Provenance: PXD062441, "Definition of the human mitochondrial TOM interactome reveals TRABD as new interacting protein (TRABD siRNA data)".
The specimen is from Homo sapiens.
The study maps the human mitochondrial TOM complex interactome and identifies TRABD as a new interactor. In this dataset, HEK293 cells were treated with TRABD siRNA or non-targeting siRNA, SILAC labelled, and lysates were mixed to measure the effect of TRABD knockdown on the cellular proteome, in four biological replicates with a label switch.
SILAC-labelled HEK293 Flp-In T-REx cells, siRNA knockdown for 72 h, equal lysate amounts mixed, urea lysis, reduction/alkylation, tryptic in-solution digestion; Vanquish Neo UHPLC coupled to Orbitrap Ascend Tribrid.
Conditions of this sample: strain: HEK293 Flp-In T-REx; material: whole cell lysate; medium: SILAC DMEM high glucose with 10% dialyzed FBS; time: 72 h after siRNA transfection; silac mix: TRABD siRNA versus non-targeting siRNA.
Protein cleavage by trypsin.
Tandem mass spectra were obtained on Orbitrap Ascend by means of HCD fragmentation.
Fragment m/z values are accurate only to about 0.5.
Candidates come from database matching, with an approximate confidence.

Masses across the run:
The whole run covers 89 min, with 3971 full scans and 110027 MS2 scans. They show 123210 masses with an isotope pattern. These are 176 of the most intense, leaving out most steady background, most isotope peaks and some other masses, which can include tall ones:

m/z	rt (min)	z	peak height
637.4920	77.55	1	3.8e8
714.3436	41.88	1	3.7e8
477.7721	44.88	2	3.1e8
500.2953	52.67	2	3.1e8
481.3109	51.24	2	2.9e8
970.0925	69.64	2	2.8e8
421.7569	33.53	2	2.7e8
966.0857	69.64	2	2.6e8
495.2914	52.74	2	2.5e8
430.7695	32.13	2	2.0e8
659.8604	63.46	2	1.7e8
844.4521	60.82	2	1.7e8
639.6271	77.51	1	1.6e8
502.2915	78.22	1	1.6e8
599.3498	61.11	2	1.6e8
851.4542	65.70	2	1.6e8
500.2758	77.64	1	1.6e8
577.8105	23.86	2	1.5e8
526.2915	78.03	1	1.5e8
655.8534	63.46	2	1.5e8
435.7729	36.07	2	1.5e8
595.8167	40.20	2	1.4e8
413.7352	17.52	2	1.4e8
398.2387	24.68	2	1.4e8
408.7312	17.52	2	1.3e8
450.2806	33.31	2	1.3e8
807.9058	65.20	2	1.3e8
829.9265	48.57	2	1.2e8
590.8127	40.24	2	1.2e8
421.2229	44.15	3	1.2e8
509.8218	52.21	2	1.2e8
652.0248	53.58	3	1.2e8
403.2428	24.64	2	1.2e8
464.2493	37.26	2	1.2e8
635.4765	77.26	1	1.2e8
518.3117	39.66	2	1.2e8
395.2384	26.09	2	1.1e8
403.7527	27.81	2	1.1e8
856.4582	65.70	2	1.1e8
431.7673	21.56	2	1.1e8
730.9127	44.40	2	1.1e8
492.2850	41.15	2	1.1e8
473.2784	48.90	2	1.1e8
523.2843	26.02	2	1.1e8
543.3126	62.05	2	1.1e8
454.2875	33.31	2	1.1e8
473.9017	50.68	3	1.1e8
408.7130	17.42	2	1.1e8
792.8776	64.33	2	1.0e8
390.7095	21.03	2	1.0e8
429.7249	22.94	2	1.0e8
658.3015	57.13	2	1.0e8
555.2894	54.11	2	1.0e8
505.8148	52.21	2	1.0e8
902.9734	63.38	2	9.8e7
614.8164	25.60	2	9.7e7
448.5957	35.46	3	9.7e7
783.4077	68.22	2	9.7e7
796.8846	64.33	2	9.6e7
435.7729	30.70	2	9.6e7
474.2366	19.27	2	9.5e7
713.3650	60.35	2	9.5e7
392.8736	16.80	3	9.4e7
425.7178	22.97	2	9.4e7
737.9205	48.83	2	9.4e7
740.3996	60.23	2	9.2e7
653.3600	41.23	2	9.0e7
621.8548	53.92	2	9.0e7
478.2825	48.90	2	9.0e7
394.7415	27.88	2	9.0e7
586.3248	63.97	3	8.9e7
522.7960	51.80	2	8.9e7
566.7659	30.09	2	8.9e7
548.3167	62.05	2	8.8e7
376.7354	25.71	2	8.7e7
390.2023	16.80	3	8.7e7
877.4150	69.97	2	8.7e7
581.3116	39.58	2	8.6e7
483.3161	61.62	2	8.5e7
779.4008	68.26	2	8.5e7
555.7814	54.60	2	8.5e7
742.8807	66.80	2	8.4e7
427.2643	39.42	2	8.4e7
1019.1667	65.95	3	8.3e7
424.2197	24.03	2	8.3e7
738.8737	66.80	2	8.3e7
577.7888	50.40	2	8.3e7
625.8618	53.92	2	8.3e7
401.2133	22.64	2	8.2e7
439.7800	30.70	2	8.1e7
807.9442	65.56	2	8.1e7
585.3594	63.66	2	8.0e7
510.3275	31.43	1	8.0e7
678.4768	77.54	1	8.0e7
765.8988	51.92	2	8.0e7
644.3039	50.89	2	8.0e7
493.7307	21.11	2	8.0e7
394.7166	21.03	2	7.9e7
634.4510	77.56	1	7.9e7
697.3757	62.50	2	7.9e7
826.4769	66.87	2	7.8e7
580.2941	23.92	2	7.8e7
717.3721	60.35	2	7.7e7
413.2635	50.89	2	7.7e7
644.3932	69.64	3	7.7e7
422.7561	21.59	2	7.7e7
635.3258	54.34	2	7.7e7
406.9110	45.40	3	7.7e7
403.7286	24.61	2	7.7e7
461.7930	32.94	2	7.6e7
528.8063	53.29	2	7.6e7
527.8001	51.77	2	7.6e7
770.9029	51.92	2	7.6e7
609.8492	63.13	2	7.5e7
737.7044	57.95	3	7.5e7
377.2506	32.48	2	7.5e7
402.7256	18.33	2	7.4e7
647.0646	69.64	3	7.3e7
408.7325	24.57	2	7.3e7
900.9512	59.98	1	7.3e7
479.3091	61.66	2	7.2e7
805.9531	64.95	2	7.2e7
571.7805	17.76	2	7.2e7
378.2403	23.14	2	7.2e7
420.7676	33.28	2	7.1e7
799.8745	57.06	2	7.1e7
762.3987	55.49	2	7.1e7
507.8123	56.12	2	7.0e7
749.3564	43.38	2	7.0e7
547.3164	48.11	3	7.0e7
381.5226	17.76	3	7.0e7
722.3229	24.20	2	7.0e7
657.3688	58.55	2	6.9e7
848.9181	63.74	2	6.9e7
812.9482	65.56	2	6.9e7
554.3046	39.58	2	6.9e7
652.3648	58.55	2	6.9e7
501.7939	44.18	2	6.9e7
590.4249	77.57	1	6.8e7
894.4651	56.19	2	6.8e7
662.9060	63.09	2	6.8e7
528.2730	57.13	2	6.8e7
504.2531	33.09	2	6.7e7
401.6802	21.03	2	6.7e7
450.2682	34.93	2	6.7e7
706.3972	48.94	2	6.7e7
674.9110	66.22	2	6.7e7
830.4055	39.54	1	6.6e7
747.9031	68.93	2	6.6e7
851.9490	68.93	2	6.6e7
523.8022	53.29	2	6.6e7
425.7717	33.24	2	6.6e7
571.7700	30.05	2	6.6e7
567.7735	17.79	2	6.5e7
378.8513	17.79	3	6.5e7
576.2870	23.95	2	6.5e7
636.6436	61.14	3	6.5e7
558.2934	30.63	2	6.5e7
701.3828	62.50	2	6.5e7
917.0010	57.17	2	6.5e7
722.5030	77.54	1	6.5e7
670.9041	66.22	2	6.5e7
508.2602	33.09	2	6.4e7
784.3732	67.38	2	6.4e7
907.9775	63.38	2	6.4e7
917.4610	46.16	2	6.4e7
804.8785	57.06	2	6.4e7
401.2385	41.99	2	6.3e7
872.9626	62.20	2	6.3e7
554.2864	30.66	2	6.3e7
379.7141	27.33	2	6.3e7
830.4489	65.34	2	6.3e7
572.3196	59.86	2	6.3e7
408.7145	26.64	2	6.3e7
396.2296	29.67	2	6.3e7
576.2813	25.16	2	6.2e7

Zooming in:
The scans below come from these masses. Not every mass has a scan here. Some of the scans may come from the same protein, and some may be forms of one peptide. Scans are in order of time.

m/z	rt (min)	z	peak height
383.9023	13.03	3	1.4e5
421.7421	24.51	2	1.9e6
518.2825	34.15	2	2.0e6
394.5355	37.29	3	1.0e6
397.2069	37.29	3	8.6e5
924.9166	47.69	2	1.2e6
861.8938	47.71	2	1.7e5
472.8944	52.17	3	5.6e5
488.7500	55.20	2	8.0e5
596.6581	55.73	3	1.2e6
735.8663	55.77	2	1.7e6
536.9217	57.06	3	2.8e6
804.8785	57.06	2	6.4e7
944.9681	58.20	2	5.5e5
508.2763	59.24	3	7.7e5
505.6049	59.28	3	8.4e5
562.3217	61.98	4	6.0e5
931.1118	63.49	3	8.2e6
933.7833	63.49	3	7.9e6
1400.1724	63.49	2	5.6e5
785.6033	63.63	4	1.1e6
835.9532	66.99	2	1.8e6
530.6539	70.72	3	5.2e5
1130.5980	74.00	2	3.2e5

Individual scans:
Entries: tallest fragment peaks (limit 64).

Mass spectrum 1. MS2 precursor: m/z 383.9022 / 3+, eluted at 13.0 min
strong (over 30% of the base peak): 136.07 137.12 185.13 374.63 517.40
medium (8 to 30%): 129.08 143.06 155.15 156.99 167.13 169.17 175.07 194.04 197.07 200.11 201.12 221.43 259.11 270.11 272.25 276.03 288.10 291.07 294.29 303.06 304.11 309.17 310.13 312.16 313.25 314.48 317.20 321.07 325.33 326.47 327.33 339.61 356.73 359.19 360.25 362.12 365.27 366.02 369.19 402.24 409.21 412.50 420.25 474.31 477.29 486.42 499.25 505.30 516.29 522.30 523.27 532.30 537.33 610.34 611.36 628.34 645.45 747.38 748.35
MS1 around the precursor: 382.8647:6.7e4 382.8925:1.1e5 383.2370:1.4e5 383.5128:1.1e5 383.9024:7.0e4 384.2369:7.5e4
Matched peaks:
mz,ion
185.13,y1
420.25,y3
517.40,y4
645.45,y5
309.17,b3
505.30,b5
317.20,b6^2
167.13,y1-18
155.15,b3^2 or b2-18
Candidate peptides:
#1 DGK[Label:13C(6)15N(2)]PVQPVK[Label:13C(6)15N(2)]R[Label:13C(6)15N(4)] (near certain, 99%)

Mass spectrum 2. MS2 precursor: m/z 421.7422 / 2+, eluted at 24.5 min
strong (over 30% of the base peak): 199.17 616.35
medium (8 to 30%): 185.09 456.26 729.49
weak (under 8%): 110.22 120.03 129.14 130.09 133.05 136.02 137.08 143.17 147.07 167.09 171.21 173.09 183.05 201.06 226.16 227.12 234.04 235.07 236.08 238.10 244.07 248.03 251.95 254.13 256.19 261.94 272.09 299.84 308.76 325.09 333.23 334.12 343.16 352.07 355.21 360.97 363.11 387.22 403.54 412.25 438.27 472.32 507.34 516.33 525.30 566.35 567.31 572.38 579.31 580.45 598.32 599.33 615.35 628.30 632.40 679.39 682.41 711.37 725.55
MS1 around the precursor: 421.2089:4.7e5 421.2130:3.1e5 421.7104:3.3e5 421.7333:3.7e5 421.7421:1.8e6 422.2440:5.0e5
Matched peaks:
mz,ion
185.09,y1
256.19,y2
355.21,y3
456.26,y4
616.35,y5
729.49,y6
227.12,b2
387.22,b3
167.09,y1-18
238.10,y2-18
438.27,y4-18
598.32,y5-18
711.37,y6-18
199.17,a2
Candidate peptides:
#1 LLC[Carbamidomethyl]TVAR[Label:13C(6)15N(4)] (near certain, 99%)

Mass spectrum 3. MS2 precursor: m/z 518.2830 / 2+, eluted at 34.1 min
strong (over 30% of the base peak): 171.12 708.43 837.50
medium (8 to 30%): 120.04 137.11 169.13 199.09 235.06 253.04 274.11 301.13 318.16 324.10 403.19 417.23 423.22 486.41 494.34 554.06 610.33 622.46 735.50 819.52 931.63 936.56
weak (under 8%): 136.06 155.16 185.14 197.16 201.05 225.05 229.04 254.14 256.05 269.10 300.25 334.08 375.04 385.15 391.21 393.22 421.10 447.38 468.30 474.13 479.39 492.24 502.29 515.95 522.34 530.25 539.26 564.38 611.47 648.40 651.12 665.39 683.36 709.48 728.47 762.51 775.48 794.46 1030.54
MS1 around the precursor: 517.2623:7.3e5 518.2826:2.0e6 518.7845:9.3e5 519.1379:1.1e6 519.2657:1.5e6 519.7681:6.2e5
Matched peaks:
mz,ion
155.16,y1
318.16,y2
417.23,y3
564.38,y4
708.43,y6
837.50,y7
936.56,y8
199.09,b2
385.15,b4
137.11,y1-18
301.13,y2-17
819.52,y7-18
171.12,a2
120.04,immonium F
136.06,immonium Y
709.48,y6 13C
Candidate peptides:
#1 VVEGSFVYK[Label:13C(6)15N(2)] (near certain, 99%)

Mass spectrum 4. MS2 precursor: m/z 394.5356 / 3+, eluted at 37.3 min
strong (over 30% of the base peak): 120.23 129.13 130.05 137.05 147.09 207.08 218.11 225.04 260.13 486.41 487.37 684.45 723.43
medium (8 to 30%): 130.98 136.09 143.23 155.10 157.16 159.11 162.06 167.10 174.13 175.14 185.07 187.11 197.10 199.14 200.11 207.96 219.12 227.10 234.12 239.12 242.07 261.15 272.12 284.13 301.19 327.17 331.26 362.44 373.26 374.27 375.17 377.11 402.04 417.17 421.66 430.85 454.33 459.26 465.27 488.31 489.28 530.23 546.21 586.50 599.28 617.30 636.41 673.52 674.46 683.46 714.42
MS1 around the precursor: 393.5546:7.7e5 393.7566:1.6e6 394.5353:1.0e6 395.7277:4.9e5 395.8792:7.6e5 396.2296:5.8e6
Matched peaks:
mz,ion
147.09,y1
218.11,y2
331.26,y3
489.28,y5
636.41,y6
723.43,y7
362.44,y7^2
430.85,y8^2
459.26,b4
546.21,b5
129.13,y1-18
200.11,y2-18
207.08,a2
120.23,immonium F
Candidate peptides:
#1 SFSHSFSALAK (near certain, 99%)

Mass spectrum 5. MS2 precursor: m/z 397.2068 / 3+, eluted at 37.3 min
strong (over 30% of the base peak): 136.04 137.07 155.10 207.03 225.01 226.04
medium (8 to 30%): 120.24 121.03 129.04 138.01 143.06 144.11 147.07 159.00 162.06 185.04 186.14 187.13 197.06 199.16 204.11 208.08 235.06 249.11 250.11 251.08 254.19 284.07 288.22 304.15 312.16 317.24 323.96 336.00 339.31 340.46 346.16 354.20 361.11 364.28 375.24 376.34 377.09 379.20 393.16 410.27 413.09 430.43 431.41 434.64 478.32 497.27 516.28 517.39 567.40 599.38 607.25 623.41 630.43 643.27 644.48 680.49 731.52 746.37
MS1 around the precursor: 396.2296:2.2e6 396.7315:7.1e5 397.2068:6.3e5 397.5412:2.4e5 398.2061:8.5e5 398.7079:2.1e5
Against scan 4, the neutral mass is about 8.01 Da heavier. Moved by the same mass: scan 4's y1 to 155.10, y3 to 339.31, y5 to 497.27, y6 to 644.48, y7 to 731.52.
Matched peaks:
mz,ion
155.10,y1
339.31,y3
410.27,y4
497.27,y5
249.11,y5^2
644.48,y6
731.52,y7
478.32,y9^2
235.06,b2
137.07,y1-18
304.15,b3-18
207.03,a2
120.24,immonium F
Candidate peptides:
#1 SFSHSFSALAK[Label:13C(6)15N(2)] (near certain, 99%)

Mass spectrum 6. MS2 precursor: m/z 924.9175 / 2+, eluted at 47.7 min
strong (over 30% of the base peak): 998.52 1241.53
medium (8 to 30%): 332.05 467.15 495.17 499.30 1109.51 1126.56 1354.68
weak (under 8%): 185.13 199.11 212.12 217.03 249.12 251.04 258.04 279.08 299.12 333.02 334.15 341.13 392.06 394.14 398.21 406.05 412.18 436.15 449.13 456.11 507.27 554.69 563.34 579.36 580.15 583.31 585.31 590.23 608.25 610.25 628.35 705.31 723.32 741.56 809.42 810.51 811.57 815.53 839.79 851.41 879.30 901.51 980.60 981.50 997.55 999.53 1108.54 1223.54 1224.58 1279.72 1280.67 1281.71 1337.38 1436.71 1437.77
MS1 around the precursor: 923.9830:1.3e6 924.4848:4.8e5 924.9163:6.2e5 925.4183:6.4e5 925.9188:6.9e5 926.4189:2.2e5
Matched peaks:
mz,ion
185.13,y1
299.12,y2
398.21,y3
499.30,y4
628.35,y5
741.56,y6
901.51,y7
998.52,y8
1126.56,y9
1241.53,y10
1354.68,y11
217.03,b2
332.05,b3
495.17,b4
608.25,b5
723.32,b6
851.41,b7
610.25,y5-18
1109.51,y9-17
1223.54,y10-18
1224.58,y10-17
199.11,b2-18
590.23,b5-18
705.31,b6-18
467.15,a4
999.53,y8 13C
Candidate peptides:
#1 TDDYLDQPC[Carbamidomethyl]LETVNR[Label:13C(6)15N(4)] (near certain, 99%)

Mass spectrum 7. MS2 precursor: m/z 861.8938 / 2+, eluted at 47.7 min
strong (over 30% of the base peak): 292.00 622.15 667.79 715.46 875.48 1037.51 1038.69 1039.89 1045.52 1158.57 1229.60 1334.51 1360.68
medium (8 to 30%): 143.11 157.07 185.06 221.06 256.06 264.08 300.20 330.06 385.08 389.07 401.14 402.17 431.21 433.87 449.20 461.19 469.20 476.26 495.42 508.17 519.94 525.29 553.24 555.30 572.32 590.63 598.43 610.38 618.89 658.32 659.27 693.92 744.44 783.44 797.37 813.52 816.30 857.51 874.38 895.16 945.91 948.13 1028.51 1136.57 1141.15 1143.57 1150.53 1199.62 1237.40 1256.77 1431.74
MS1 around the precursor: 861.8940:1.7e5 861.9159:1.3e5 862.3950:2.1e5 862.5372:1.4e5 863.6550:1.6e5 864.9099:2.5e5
Matched peaks:
mz,ion
555.30,y6
715.46,y7
875.48,y8
1045.52,y10
1158.57,y11
1229.60,y12
1360.68,y13
1431.74,y14
221.06,b2
292.00,b3
476.26,b5-18
1150.53,b11-18
264.08,a3
Candidate peptides:
#1 YGAAMALGIC[Carbamidomethyl]C[Carbamidomethyl]AGTGNK[Label:13C(6)15N(2)] (near certain, 99%)

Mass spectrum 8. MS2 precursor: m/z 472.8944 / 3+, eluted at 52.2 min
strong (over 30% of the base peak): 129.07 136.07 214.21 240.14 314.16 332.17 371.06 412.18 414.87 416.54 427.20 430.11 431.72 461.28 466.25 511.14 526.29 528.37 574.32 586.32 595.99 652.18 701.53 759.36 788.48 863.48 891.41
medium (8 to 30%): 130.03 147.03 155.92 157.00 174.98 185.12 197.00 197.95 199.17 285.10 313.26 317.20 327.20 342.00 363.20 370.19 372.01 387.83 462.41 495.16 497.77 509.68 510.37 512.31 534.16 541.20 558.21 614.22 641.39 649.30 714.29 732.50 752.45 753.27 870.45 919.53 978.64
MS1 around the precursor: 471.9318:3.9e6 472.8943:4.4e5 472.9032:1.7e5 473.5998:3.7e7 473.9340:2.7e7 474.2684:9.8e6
Matched peaks:
mz,ion
185.12,y1
313.26,y2
370.19,y3
427.20,y4
526.29,y5
641.39,y6
788.48,y7
919.53,y8
891.41,b7
214.21,b2 or y4^2
Candidate peptides:
#1 VNFHMFDVGGQR[Label:13C(6)15N(4)] (near certain, 99%)

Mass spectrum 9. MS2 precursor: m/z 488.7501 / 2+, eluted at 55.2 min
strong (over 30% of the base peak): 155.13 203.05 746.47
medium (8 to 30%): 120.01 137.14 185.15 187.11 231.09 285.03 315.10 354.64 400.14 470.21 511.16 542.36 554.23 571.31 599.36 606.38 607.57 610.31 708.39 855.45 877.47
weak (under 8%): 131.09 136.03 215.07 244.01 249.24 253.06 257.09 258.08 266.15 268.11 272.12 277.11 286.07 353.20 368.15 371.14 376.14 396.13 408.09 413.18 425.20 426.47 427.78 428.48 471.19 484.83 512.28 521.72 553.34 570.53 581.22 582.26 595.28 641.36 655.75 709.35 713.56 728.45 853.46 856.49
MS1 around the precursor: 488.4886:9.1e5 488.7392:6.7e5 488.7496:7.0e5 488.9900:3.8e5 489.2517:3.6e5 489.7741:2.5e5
Matched peaks:
mz,ion
185.15,y1
371.14,y2
470.21,y3
599.36,y4
746.47,y5
877.47,y6
231.09,b2
606.38,b5
353.20,y2-18
728.45,y5-18
203.05,a2
120.01,immonium F
471.19,y3 13C
Candidate peptides:
#1 VMFEVWR[Label:13C(6)15N(4)] (near certain, 99%)

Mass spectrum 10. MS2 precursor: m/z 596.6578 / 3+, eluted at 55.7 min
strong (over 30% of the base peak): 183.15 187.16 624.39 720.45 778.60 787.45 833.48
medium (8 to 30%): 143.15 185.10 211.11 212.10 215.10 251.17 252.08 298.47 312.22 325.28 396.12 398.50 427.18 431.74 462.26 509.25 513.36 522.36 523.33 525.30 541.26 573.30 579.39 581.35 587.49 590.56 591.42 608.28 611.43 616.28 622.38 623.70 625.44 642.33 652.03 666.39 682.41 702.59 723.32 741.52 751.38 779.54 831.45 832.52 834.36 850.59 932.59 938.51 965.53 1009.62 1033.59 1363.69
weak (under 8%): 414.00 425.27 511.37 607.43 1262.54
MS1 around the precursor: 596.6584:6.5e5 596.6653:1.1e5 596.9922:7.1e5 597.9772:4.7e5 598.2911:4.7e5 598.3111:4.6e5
Matched peaks:
mz,ion
325.28,y3
462.26,y4
591.42,y5
720.45,y6
833.48,y7
932.59,y8
1033.59,y9
1262.54,y11
1363.69,y12
682.41,y12^2
787.45,y14^2
215.10,b2
312.22,b3
425.27,b4
573.30,y5-18
778.60,y14-18^2
938.51,b9-17
187.16,a2
834.36,y7 13C
Candidate peptides:
#1 TIPLTDNTVIEEHLGK[Label:13C(6)15N(2)] (near certain, 99%)

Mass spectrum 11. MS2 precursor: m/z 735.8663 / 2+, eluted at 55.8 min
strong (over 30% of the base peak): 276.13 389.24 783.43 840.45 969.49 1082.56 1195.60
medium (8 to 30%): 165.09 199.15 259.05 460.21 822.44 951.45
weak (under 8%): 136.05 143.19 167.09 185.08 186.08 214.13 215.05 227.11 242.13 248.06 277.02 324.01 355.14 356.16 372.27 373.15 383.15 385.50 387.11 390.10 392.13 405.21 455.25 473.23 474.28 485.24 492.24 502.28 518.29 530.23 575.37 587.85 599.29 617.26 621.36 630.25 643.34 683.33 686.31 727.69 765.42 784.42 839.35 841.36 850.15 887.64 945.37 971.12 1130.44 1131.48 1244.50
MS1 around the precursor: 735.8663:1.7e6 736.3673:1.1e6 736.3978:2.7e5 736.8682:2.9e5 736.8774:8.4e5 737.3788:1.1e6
Matched peaks:
mz,ion
185.08,y1
242.13,y2
373.15,y3
460.21,y4
686.31,y6
783.43,y7
840.45,y8
969.49,y9
1082.56,y10
1195.60,y11
276.13,b2
389.24,b3
502.28,b4
167.09,y1-18
355.14,y3-18
356.16,y3-17
765.42,y7-18
822.44,y8-18
951.45,y9-18
259.05,b2-17
372.27,b3-17
248.06,a2
474.28,a4
390.10,b3 13C
784.42,y7 13C
841.36,y8 13C
Candidate peptides:
#1 FQLLEGPPESMGR[Label:13C(6)15N(4)] (near certain, 99%)

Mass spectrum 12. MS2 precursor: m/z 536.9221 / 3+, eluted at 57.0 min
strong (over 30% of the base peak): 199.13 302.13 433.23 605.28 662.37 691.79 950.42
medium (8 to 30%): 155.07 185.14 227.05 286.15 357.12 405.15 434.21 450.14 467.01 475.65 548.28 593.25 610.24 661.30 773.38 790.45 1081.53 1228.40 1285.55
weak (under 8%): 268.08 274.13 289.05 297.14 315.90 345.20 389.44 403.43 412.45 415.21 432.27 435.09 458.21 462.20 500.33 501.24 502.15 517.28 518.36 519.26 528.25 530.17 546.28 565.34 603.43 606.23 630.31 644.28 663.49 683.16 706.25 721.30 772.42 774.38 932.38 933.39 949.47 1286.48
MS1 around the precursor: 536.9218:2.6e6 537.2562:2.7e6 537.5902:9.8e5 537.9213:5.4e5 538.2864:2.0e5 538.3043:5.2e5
Matched peaks:
mz,ion
185.14,y1
286.15,y2
433.23,y3
548.28,y4
605.28,y5
662.37,y6
790.45,y7
950.42,y8
475.65,y8^2
1081.53,y9
1228.40,y10
1285.55,y11
691.79,y12^2
227.05,b2
528.25,b5
268.08,y2-18
415.21,y3-18
530.17,y4-18
644.28,y6-18
773.38,y7-17
932.38,y8-18
933.39,y8-17
199.13,a2
500.33,a5
434.21,y3 13C
606.23,y5 13C
663.49,y6 13C
774.38,y7-17 13C
1286.48,y11 13C
Candidate peptides:
#1 IIPGFMC[Carbamidomethyl]QGGDFTR[Label:13C(6)15N(4)] (near certain, 99%)

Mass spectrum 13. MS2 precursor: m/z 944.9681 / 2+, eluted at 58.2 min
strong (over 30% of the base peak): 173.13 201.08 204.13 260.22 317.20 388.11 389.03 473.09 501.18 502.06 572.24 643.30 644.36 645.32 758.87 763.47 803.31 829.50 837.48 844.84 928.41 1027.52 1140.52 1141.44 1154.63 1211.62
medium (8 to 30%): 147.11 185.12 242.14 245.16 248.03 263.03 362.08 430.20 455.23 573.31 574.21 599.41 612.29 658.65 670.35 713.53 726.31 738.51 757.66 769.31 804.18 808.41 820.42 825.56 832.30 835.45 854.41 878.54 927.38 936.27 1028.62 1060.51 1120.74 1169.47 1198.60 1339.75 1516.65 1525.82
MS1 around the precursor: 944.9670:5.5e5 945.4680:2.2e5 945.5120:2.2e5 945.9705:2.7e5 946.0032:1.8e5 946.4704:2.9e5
Matched peaks: no assignments
Candidate peptides: no reliable match

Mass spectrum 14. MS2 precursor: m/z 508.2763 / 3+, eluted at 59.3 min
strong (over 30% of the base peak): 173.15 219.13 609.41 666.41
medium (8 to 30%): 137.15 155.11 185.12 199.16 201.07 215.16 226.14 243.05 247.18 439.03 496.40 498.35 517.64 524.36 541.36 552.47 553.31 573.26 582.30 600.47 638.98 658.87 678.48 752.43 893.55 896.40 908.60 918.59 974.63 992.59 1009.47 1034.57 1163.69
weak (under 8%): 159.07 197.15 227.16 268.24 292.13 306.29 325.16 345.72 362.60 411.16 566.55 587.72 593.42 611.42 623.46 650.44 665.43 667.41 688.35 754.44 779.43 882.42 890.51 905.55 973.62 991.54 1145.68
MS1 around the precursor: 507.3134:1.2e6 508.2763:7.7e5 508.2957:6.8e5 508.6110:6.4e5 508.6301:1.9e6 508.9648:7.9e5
Matched peaks:
mz,ion
155.11,y1
268.24,y2
541.36,y4
678.48,y5
905.55,y7
1034.57,y8
517.64,y8^2
345.72,y8^3
1163.69,y9
582.30,y9^2
638.98,y10^2
688.35,y11^2
247.18,b2
137.15,y1-18
524.36,y4-17
1145.68,y9-18
219.13,a2
Candidate peptides:
#1 FVIEENLHC[Carbamidomethyl]IIK[Label:13C(6)15N(2)] (near certain, 99%)

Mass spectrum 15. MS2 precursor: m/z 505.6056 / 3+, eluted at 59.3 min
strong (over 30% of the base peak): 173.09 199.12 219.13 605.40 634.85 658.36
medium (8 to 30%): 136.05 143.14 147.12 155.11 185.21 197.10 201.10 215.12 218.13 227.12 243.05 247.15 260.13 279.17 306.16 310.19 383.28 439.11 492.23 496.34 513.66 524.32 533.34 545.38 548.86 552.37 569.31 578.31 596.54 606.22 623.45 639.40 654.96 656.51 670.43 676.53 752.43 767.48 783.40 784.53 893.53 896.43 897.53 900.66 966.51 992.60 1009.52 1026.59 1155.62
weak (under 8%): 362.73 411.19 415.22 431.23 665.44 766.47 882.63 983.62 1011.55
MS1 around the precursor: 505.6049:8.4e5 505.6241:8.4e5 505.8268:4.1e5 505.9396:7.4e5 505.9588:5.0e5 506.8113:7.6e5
Against scan 14, the neutral mass is about 8.01 Da lighter. Shared peaks include that scan's b2. Moved by the same mass: that scan's y1 to 147.12, y2 to 260.13, y4 to 533.34, y5 to 670.43, y7 to 897.53.
Matched peaks:
mz,ion
147.12,y1
260.13,y2
533.34,y4
670.43,y5
783.40,y6
897.53,y7
1026.59,y8
1155.62,y9
578.31,y9^2
634.85,y10^2
247.15,b2
766.47,y6-17
1009.52,y8-17
219.13,a2
Candidate peptides:
#1 FVIEENLHC[Carbamidomethyl]IIK (near certain, 99%)

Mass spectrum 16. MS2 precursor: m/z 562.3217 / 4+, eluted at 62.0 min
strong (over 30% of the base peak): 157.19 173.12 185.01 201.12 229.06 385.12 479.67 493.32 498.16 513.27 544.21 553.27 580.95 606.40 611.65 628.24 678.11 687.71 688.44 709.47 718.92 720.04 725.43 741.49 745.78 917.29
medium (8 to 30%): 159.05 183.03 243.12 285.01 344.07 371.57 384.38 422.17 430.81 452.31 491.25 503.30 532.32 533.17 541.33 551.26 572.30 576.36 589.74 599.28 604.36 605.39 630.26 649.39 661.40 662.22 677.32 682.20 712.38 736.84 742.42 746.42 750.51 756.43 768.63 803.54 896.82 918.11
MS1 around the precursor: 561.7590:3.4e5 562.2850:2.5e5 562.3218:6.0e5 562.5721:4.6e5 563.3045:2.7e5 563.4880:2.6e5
Matched peaks:
mz,ion
493.32,y4
606.40,y5
678.11,y12^2
745.78,y13^2
803.54,y14^2
185.01,b2
756.43,b7
157.19,a2
688.44,b13^2 or y18^3
Candidate peptides:
#1 ALDIDLDK[Label:13C(6)15N(2)]PLADSEK[Label:13C(6)15N(2)]LPIQK[Label:13C(6)15N(2)] (near certain, 99%)

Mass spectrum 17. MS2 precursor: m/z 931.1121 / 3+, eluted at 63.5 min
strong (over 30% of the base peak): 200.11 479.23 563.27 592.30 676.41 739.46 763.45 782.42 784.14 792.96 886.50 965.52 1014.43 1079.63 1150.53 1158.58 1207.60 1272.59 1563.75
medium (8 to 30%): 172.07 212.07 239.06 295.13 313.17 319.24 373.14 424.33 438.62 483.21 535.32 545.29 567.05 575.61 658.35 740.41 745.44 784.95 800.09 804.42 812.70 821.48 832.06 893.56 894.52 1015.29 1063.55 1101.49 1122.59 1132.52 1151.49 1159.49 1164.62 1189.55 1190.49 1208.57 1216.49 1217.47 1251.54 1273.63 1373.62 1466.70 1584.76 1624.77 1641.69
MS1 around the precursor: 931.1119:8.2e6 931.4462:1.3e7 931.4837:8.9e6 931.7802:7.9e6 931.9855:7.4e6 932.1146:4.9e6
Matched peaks:
mz,ion
319.24,y3
479.23,y4
592.30,y5
739.46,y6
886.50,y7
1014.43,y8
1101.49,y9
1158.58,y10
1272.59,y11
1373.62,y12
1584.76,y14
792.96,y14^2
1641.69,y15
821.48,y15^2
239.06,b2
563.27,b6
676.41,b7
763.45,b8
894.52,b9
965.52,b10
483.21,b10^2
1079.63,b11
1150.53,b12
1207.60,b13
200.11,y2-18
1624.77,y15-17
545.29,b6-18
658.35,b7-18
745.44,b8-18
1132.52,b12-18
1189.55,b13-18
535.32,a6
1122.59,a12
740.41,y6 13C
1015.29,y8 13C
1151.49,b12 13C
1159.49,y10 13C
1208.57,b13 13C
1273.63,y11 13C
Candidate peptides:
#1 HTGPGILSMANAGPNTNGSQFFIC[Carbamidomethyl]TAK (near certain, 99%)

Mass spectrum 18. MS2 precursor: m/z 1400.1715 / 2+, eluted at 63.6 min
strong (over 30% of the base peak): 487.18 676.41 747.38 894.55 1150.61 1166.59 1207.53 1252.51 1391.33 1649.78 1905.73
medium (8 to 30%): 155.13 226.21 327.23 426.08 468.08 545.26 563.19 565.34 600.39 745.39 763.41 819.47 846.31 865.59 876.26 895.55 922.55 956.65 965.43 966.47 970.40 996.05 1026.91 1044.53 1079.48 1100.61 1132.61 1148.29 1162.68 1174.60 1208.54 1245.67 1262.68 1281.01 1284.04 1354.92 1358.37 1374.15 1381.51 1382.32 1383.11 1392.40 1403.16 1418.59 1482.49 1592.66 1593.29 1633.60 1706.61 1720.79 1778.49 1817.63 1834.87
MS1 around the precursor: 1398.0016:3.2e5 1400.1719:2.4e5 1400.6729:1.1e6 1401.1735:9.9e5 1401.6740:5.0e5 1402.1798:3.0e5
Compared with scan 17, the neutral mass is about 8.01 Da heavier. Recurring here: scan 17's b6, b7, b8, b10, b11, b12 and b13. Moved by the same mass: that scan's y3 to 327.23, y4 to 487.18, y5 to 600.39, y6 to 747.38, y10 to 1166.59.
Matched peaks:
mz,ion
155.13,y1
226.21,y2
327.23,y3
487.18,y4
600.39,y5
747.38,y6
1166.59,y10
1381.51,y12
1592.66,y14
1649.78,y15
1720.79,y16
1834.87,y17
1252.51,y24^2
1281.01,y25^2
563.19,b6
676.41,b7
763.41,b8
965.43,b10
1079.48,b11
1150.61,b12
1207.53,b13
1418.59,b15
1633.60,b17
1100.61,b22^2
1262.68,y11-18
545.26,b6-18
745.39,b8-18
1132.61,b12-18
876.26,b9-18 or y7-18
894.55,y7 or b9
1905.73,y18 or b20
1391.33,precursor-18^2
966.47,b10 13C
1208.54,b13 13C
1382.32,y12 13C
Candidate peptides:
#1 HTGPGILSMANAGPNTNGSQFFIC[Carbamidomethyl]TAK[Label:13C(6)15N(2)] (near certain, 99%)

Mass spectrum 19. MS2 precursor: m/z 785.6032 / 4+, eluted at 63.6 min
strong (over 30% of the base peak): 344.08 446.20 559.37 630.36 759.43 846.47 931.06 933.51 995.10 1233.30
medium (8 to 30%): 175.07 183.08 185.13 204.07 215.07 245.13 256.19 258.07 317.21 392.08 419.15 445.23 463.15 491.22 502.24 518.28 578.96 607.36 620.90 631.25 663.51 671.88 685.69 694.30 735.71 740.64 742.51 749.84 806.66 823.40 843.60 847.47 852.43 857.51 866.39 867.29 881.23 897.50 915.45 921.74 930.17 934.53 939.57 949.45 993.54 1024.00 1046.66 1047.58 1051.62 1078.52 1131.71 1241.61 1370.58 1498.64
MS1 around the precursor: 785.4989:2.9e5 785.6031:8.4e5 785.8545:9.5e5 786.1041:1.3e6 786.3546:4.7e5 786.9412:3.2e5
Matched peaks:
mz,ion
175.07,y1
317.21,y3
446.20,y4
559.37,y5
630.36,y6
759.43,y7
846.47,y8
933.51,y9
1046.66,y10
215.07,b2
344.08,b3
491.22,b4
671.88,b11^2
915.45,y9-18
631.25,y6 13C
847.47,y8 13C
934.53,y9 13C
Candidate peptides:
#1 VDEFPLC[Carbamidomethyl]GH[Carbamidomethyl]MVSDEYEQLSSEALEAAR (toss-up, 45%)
#2 VDEFPLC[Carbamidomethyl]GHM[Carbamidomethyl]VSDEYEQLSSEALEAAR (long shot, 20%)
Too few site-determining ions to place the modification firmly.

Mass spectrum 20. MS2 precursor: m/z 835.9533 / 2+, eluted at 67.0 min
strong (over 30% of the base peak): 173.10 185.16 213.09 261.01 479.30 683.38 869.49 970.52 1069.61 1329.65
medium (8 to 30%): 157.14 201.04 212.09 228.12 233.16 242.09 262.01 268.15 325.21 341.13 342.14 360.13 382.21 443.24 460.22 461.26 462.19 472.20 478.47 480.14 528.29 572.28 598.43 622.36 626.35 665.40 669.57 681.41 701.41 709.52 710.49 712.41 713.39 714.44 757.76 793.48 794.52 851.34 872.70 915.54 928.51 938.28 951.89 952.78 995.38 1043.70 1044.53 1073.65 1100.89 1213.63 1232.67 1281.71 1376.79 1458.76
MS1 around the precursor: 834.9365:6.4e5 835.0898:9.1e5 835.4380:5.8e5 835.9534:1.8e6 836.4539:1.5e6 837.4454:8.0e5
Matched peaks:
mz,ion
268.15,y2
382.21,y3
479.30,y4
626.35,y5
683.38,y6
869.49,y7
970.52,y8
1069.61,y9
1232.67,y10
1329.65,y11
1458.76,y12
213.09,b2
342.14,b3
701.41,b6
461.26,y4-18
185.16,a2
665.40,y6-18 or y11^2
480.14,y4 13C
Candidate peptides:
#1 IVEPYVTWGFPNLK[Label:13C(6)15N(2)] (near certain, 99%)

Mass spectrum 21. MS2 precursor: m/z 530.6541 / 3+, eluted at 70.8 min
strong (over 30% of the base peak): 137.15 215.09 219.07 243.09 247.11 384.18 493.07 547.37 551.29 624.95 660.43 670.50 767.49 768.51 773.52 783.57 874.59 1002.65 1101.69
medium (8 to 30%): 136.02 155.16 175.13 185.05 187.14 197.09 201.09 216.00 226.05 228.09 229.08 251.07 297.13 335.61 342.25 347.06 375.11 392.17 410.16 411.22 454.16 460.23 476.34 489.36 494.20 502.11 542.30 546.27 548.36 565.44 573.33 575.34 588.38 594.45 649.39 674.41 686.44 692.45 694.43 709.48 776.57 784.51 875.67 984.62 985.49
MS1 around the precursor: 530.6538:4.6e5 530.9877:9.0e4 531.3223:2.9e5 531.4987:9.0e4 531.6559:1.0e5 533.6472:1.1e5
Matched peaks:
mz,ion
155.16,y1
226.05,y2
297.13,y3
410.16,y4
547.37,y5
660.43,y6
773.52,y7
874.59,y8
1002.65,y9
502.11,y9^2
1101.69,y10
551.29,y10^2
624.95,y11^2
243.09,b2
342.25,b3
489.36,b4
588.38,b5
137.15,y1-18
984.62,y9-18
709.48,b13-18^2
215.09,a2
548.36,y5 13C
875.67,y8 13C
Candidate peptides:
#1 IEVFVQTLLHLAAK[Label:13C(6)15N(2)] (near certain, 99%)

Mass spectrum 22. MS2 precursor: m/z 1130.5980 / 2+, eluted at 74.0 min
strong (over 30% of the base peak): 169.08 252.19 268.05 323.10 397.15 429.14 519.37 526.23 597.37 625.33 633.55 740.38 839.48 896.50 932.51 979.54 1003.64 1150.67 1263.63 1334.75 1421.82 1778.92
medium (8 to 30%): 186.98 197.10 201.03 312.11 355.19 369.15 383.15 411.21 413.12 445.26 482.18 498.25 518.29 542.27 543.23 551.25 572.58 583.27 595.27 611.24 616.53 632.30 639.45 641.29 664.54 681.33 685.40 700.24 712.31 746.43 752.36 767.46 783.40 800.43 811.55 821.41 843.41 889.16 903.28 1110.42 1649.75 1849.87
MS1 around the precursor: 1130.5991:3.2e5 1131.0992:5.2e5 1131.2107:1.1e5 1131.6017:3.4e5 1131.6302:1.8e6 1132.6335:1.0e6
Matched peaks:
mz,ion
252.19,y2
323.10,y3
519.37,y5
633.55,y6
746.43,y7
932.51,y9
1003.64,y10
1150.67,y11
1263.63,y12
632.30,y12^2
1334.75,y13
1421.82,y14
1778.92,y17
1849.87,y18
312.11,b3
411.21,b4
482.18,b5
611.24,b6
740.38,b7
839.48,b8
197.10,b2-18
821.41,b8-18
979.54,b10-18
186.98,a2
383.15,a4
583.27,a6
712.31,a7
Candidate peptides:
#1 DVPVAEEVSALFAGELNPVAPK[Label:13C(6)15N(2)] (near certain, 99%)

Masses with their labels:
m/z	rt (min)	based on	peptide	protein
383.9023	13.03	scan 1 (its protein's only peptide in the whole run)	DGK[Label:13C(6)15N(2)]PVQPVK[Label:13C(6)15N(2)]R[Label:13C(6)15N(4)]	ZMAT2 (rests on one peptide)
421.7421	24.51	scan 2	LLC[Carbamidomethyl]TVAR[Label:13C(6)15N(4)]	NCBP1
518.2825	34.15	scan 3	VVEGSFVYK[Label:13C(6)15N(2)]	GDI1
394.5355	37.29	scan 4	SFSHSFSALAK	NCBP1
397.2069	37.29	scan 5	SFSHSFSALAK[Label:13C(6)15N(2)]	NCBP1
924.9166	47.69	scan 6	TDDYLDQPC[Carbamidomethyl]LETVNR[Label:13C(6)15N(4)]	GDI1
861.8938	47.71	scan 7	YGAAMALGIC[Carbamidomethyl]C[Carbamidomethyl]AGTGNK[Label:13C(6)15N(2)]	PSMD1
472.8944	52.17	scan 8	VNFHMFDVGGQR[Label:13C(6)15N(4)]	GNAS (or a close relative)
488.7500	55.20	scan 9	VMFEVWR[Label:13C(6)15N(4)]	NCBP1
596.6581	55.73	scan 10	TIPLTDNTVIEEHLGK[Label:13C(6)15N(2)]	RPL7L1
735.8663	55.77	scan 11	FQLLEGPPESMGR[Label:13C(6)15N(4)]	GDI1
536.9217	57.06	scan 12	IIPGFMC[Carbamidomethyl]QGGDFTR[Label:13C(6)15N(4)]	PPIA (or a close relative)
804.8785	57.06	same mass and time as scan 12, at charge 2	IIPGFMC[Carbamidomethyl]QGGDFTR[Label:13C(6)15N(4)]	PPIA (or a close relative)
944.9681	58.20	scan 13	unknown	-
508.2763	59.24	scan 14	FVIEENLHC[Carbamidomethyl]IIK[Label:13C(6)15N(2)]	NCBP1
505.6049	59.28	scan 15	FVIEENLHC[Carbamidomethyl]IIK	NCBP1
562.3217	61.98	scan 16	ALDIDLDK[Label:13C(6)15N(2)]PLADSEK[Label:13C(6)15N(2)]LPIQK[Label:13C(6)15N(2)]	AP3D1
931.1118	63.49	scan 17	HTGPGILSMANAGPNTNGSQFFIC[Carbamidomethyl]TAK	PPIA
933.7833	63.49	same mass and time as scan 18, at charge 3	HTGPGILSMANAGPNTNGSQFFIC[Carbamidomethyl]TAK[Label:13C(6)15N(2)]	PPIA
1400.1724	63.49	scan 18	HTGPGILSMANAGPNTNGSQFFIC[Carbamidomethyl]TAK[Label:13C(6)15N(2)]	PPIA
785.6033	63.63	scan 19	VDEFPLC[Carbamidomethyl]GH[Carbamidomethyl]MVSDEYEQLSSEALEAAR (only a guess)	RPL10, if the peptide is right
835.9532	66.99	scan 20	IVEPYVTWGFPNLK[Label:13C(6)15N(2)]	RPL7L1
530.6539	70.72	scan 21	IEVFVQTLLHLAAK[Label:13C(6)15N(2)]	NCBP1
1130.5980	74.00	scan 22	DVPVAEEVSALFAGELNPVAPK[Label:13C(6)15N(2)]	AP3D1

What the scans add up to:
- Scans 2, 4, 5, 9, 14, 15 and 21: 5 peptides of Nuclear cap-binding protein subunit 1 (NCBP1, Q09161). These scans cover residues 71-77, 312-323, 544-568 and 589-595 of its 790 residues.
- Scans 3, 6 and 11: 3 peptides of Rab GDP dissociation inhibitor alpha (GDI1, P31150). These scans cover residues 56-68, 104-112 and 194-208 of its 447 residues.
- Scans 10 and 20: 2 peptides of Ribosomal protein uL30-like (RPL7L1, Q6DKI1). These scans cover residues 142-155 and 173-188 of its 255 residues.
- Scans 12, 17 and 18: 2 peptides of Peptidyl-prolyl cis-trans isomerase A (PPIA, P62937). These scans cover residues 56-69 and 92-118 of its 165 residues. 1 of the peptides could also come from a close relative.
- Scans 16 and 22: 2 peptides of AP-3 complex subunit delta-1 (AP3D1, O14617). These scans cover residues 589-610 and 801-820 of its 1153 residues.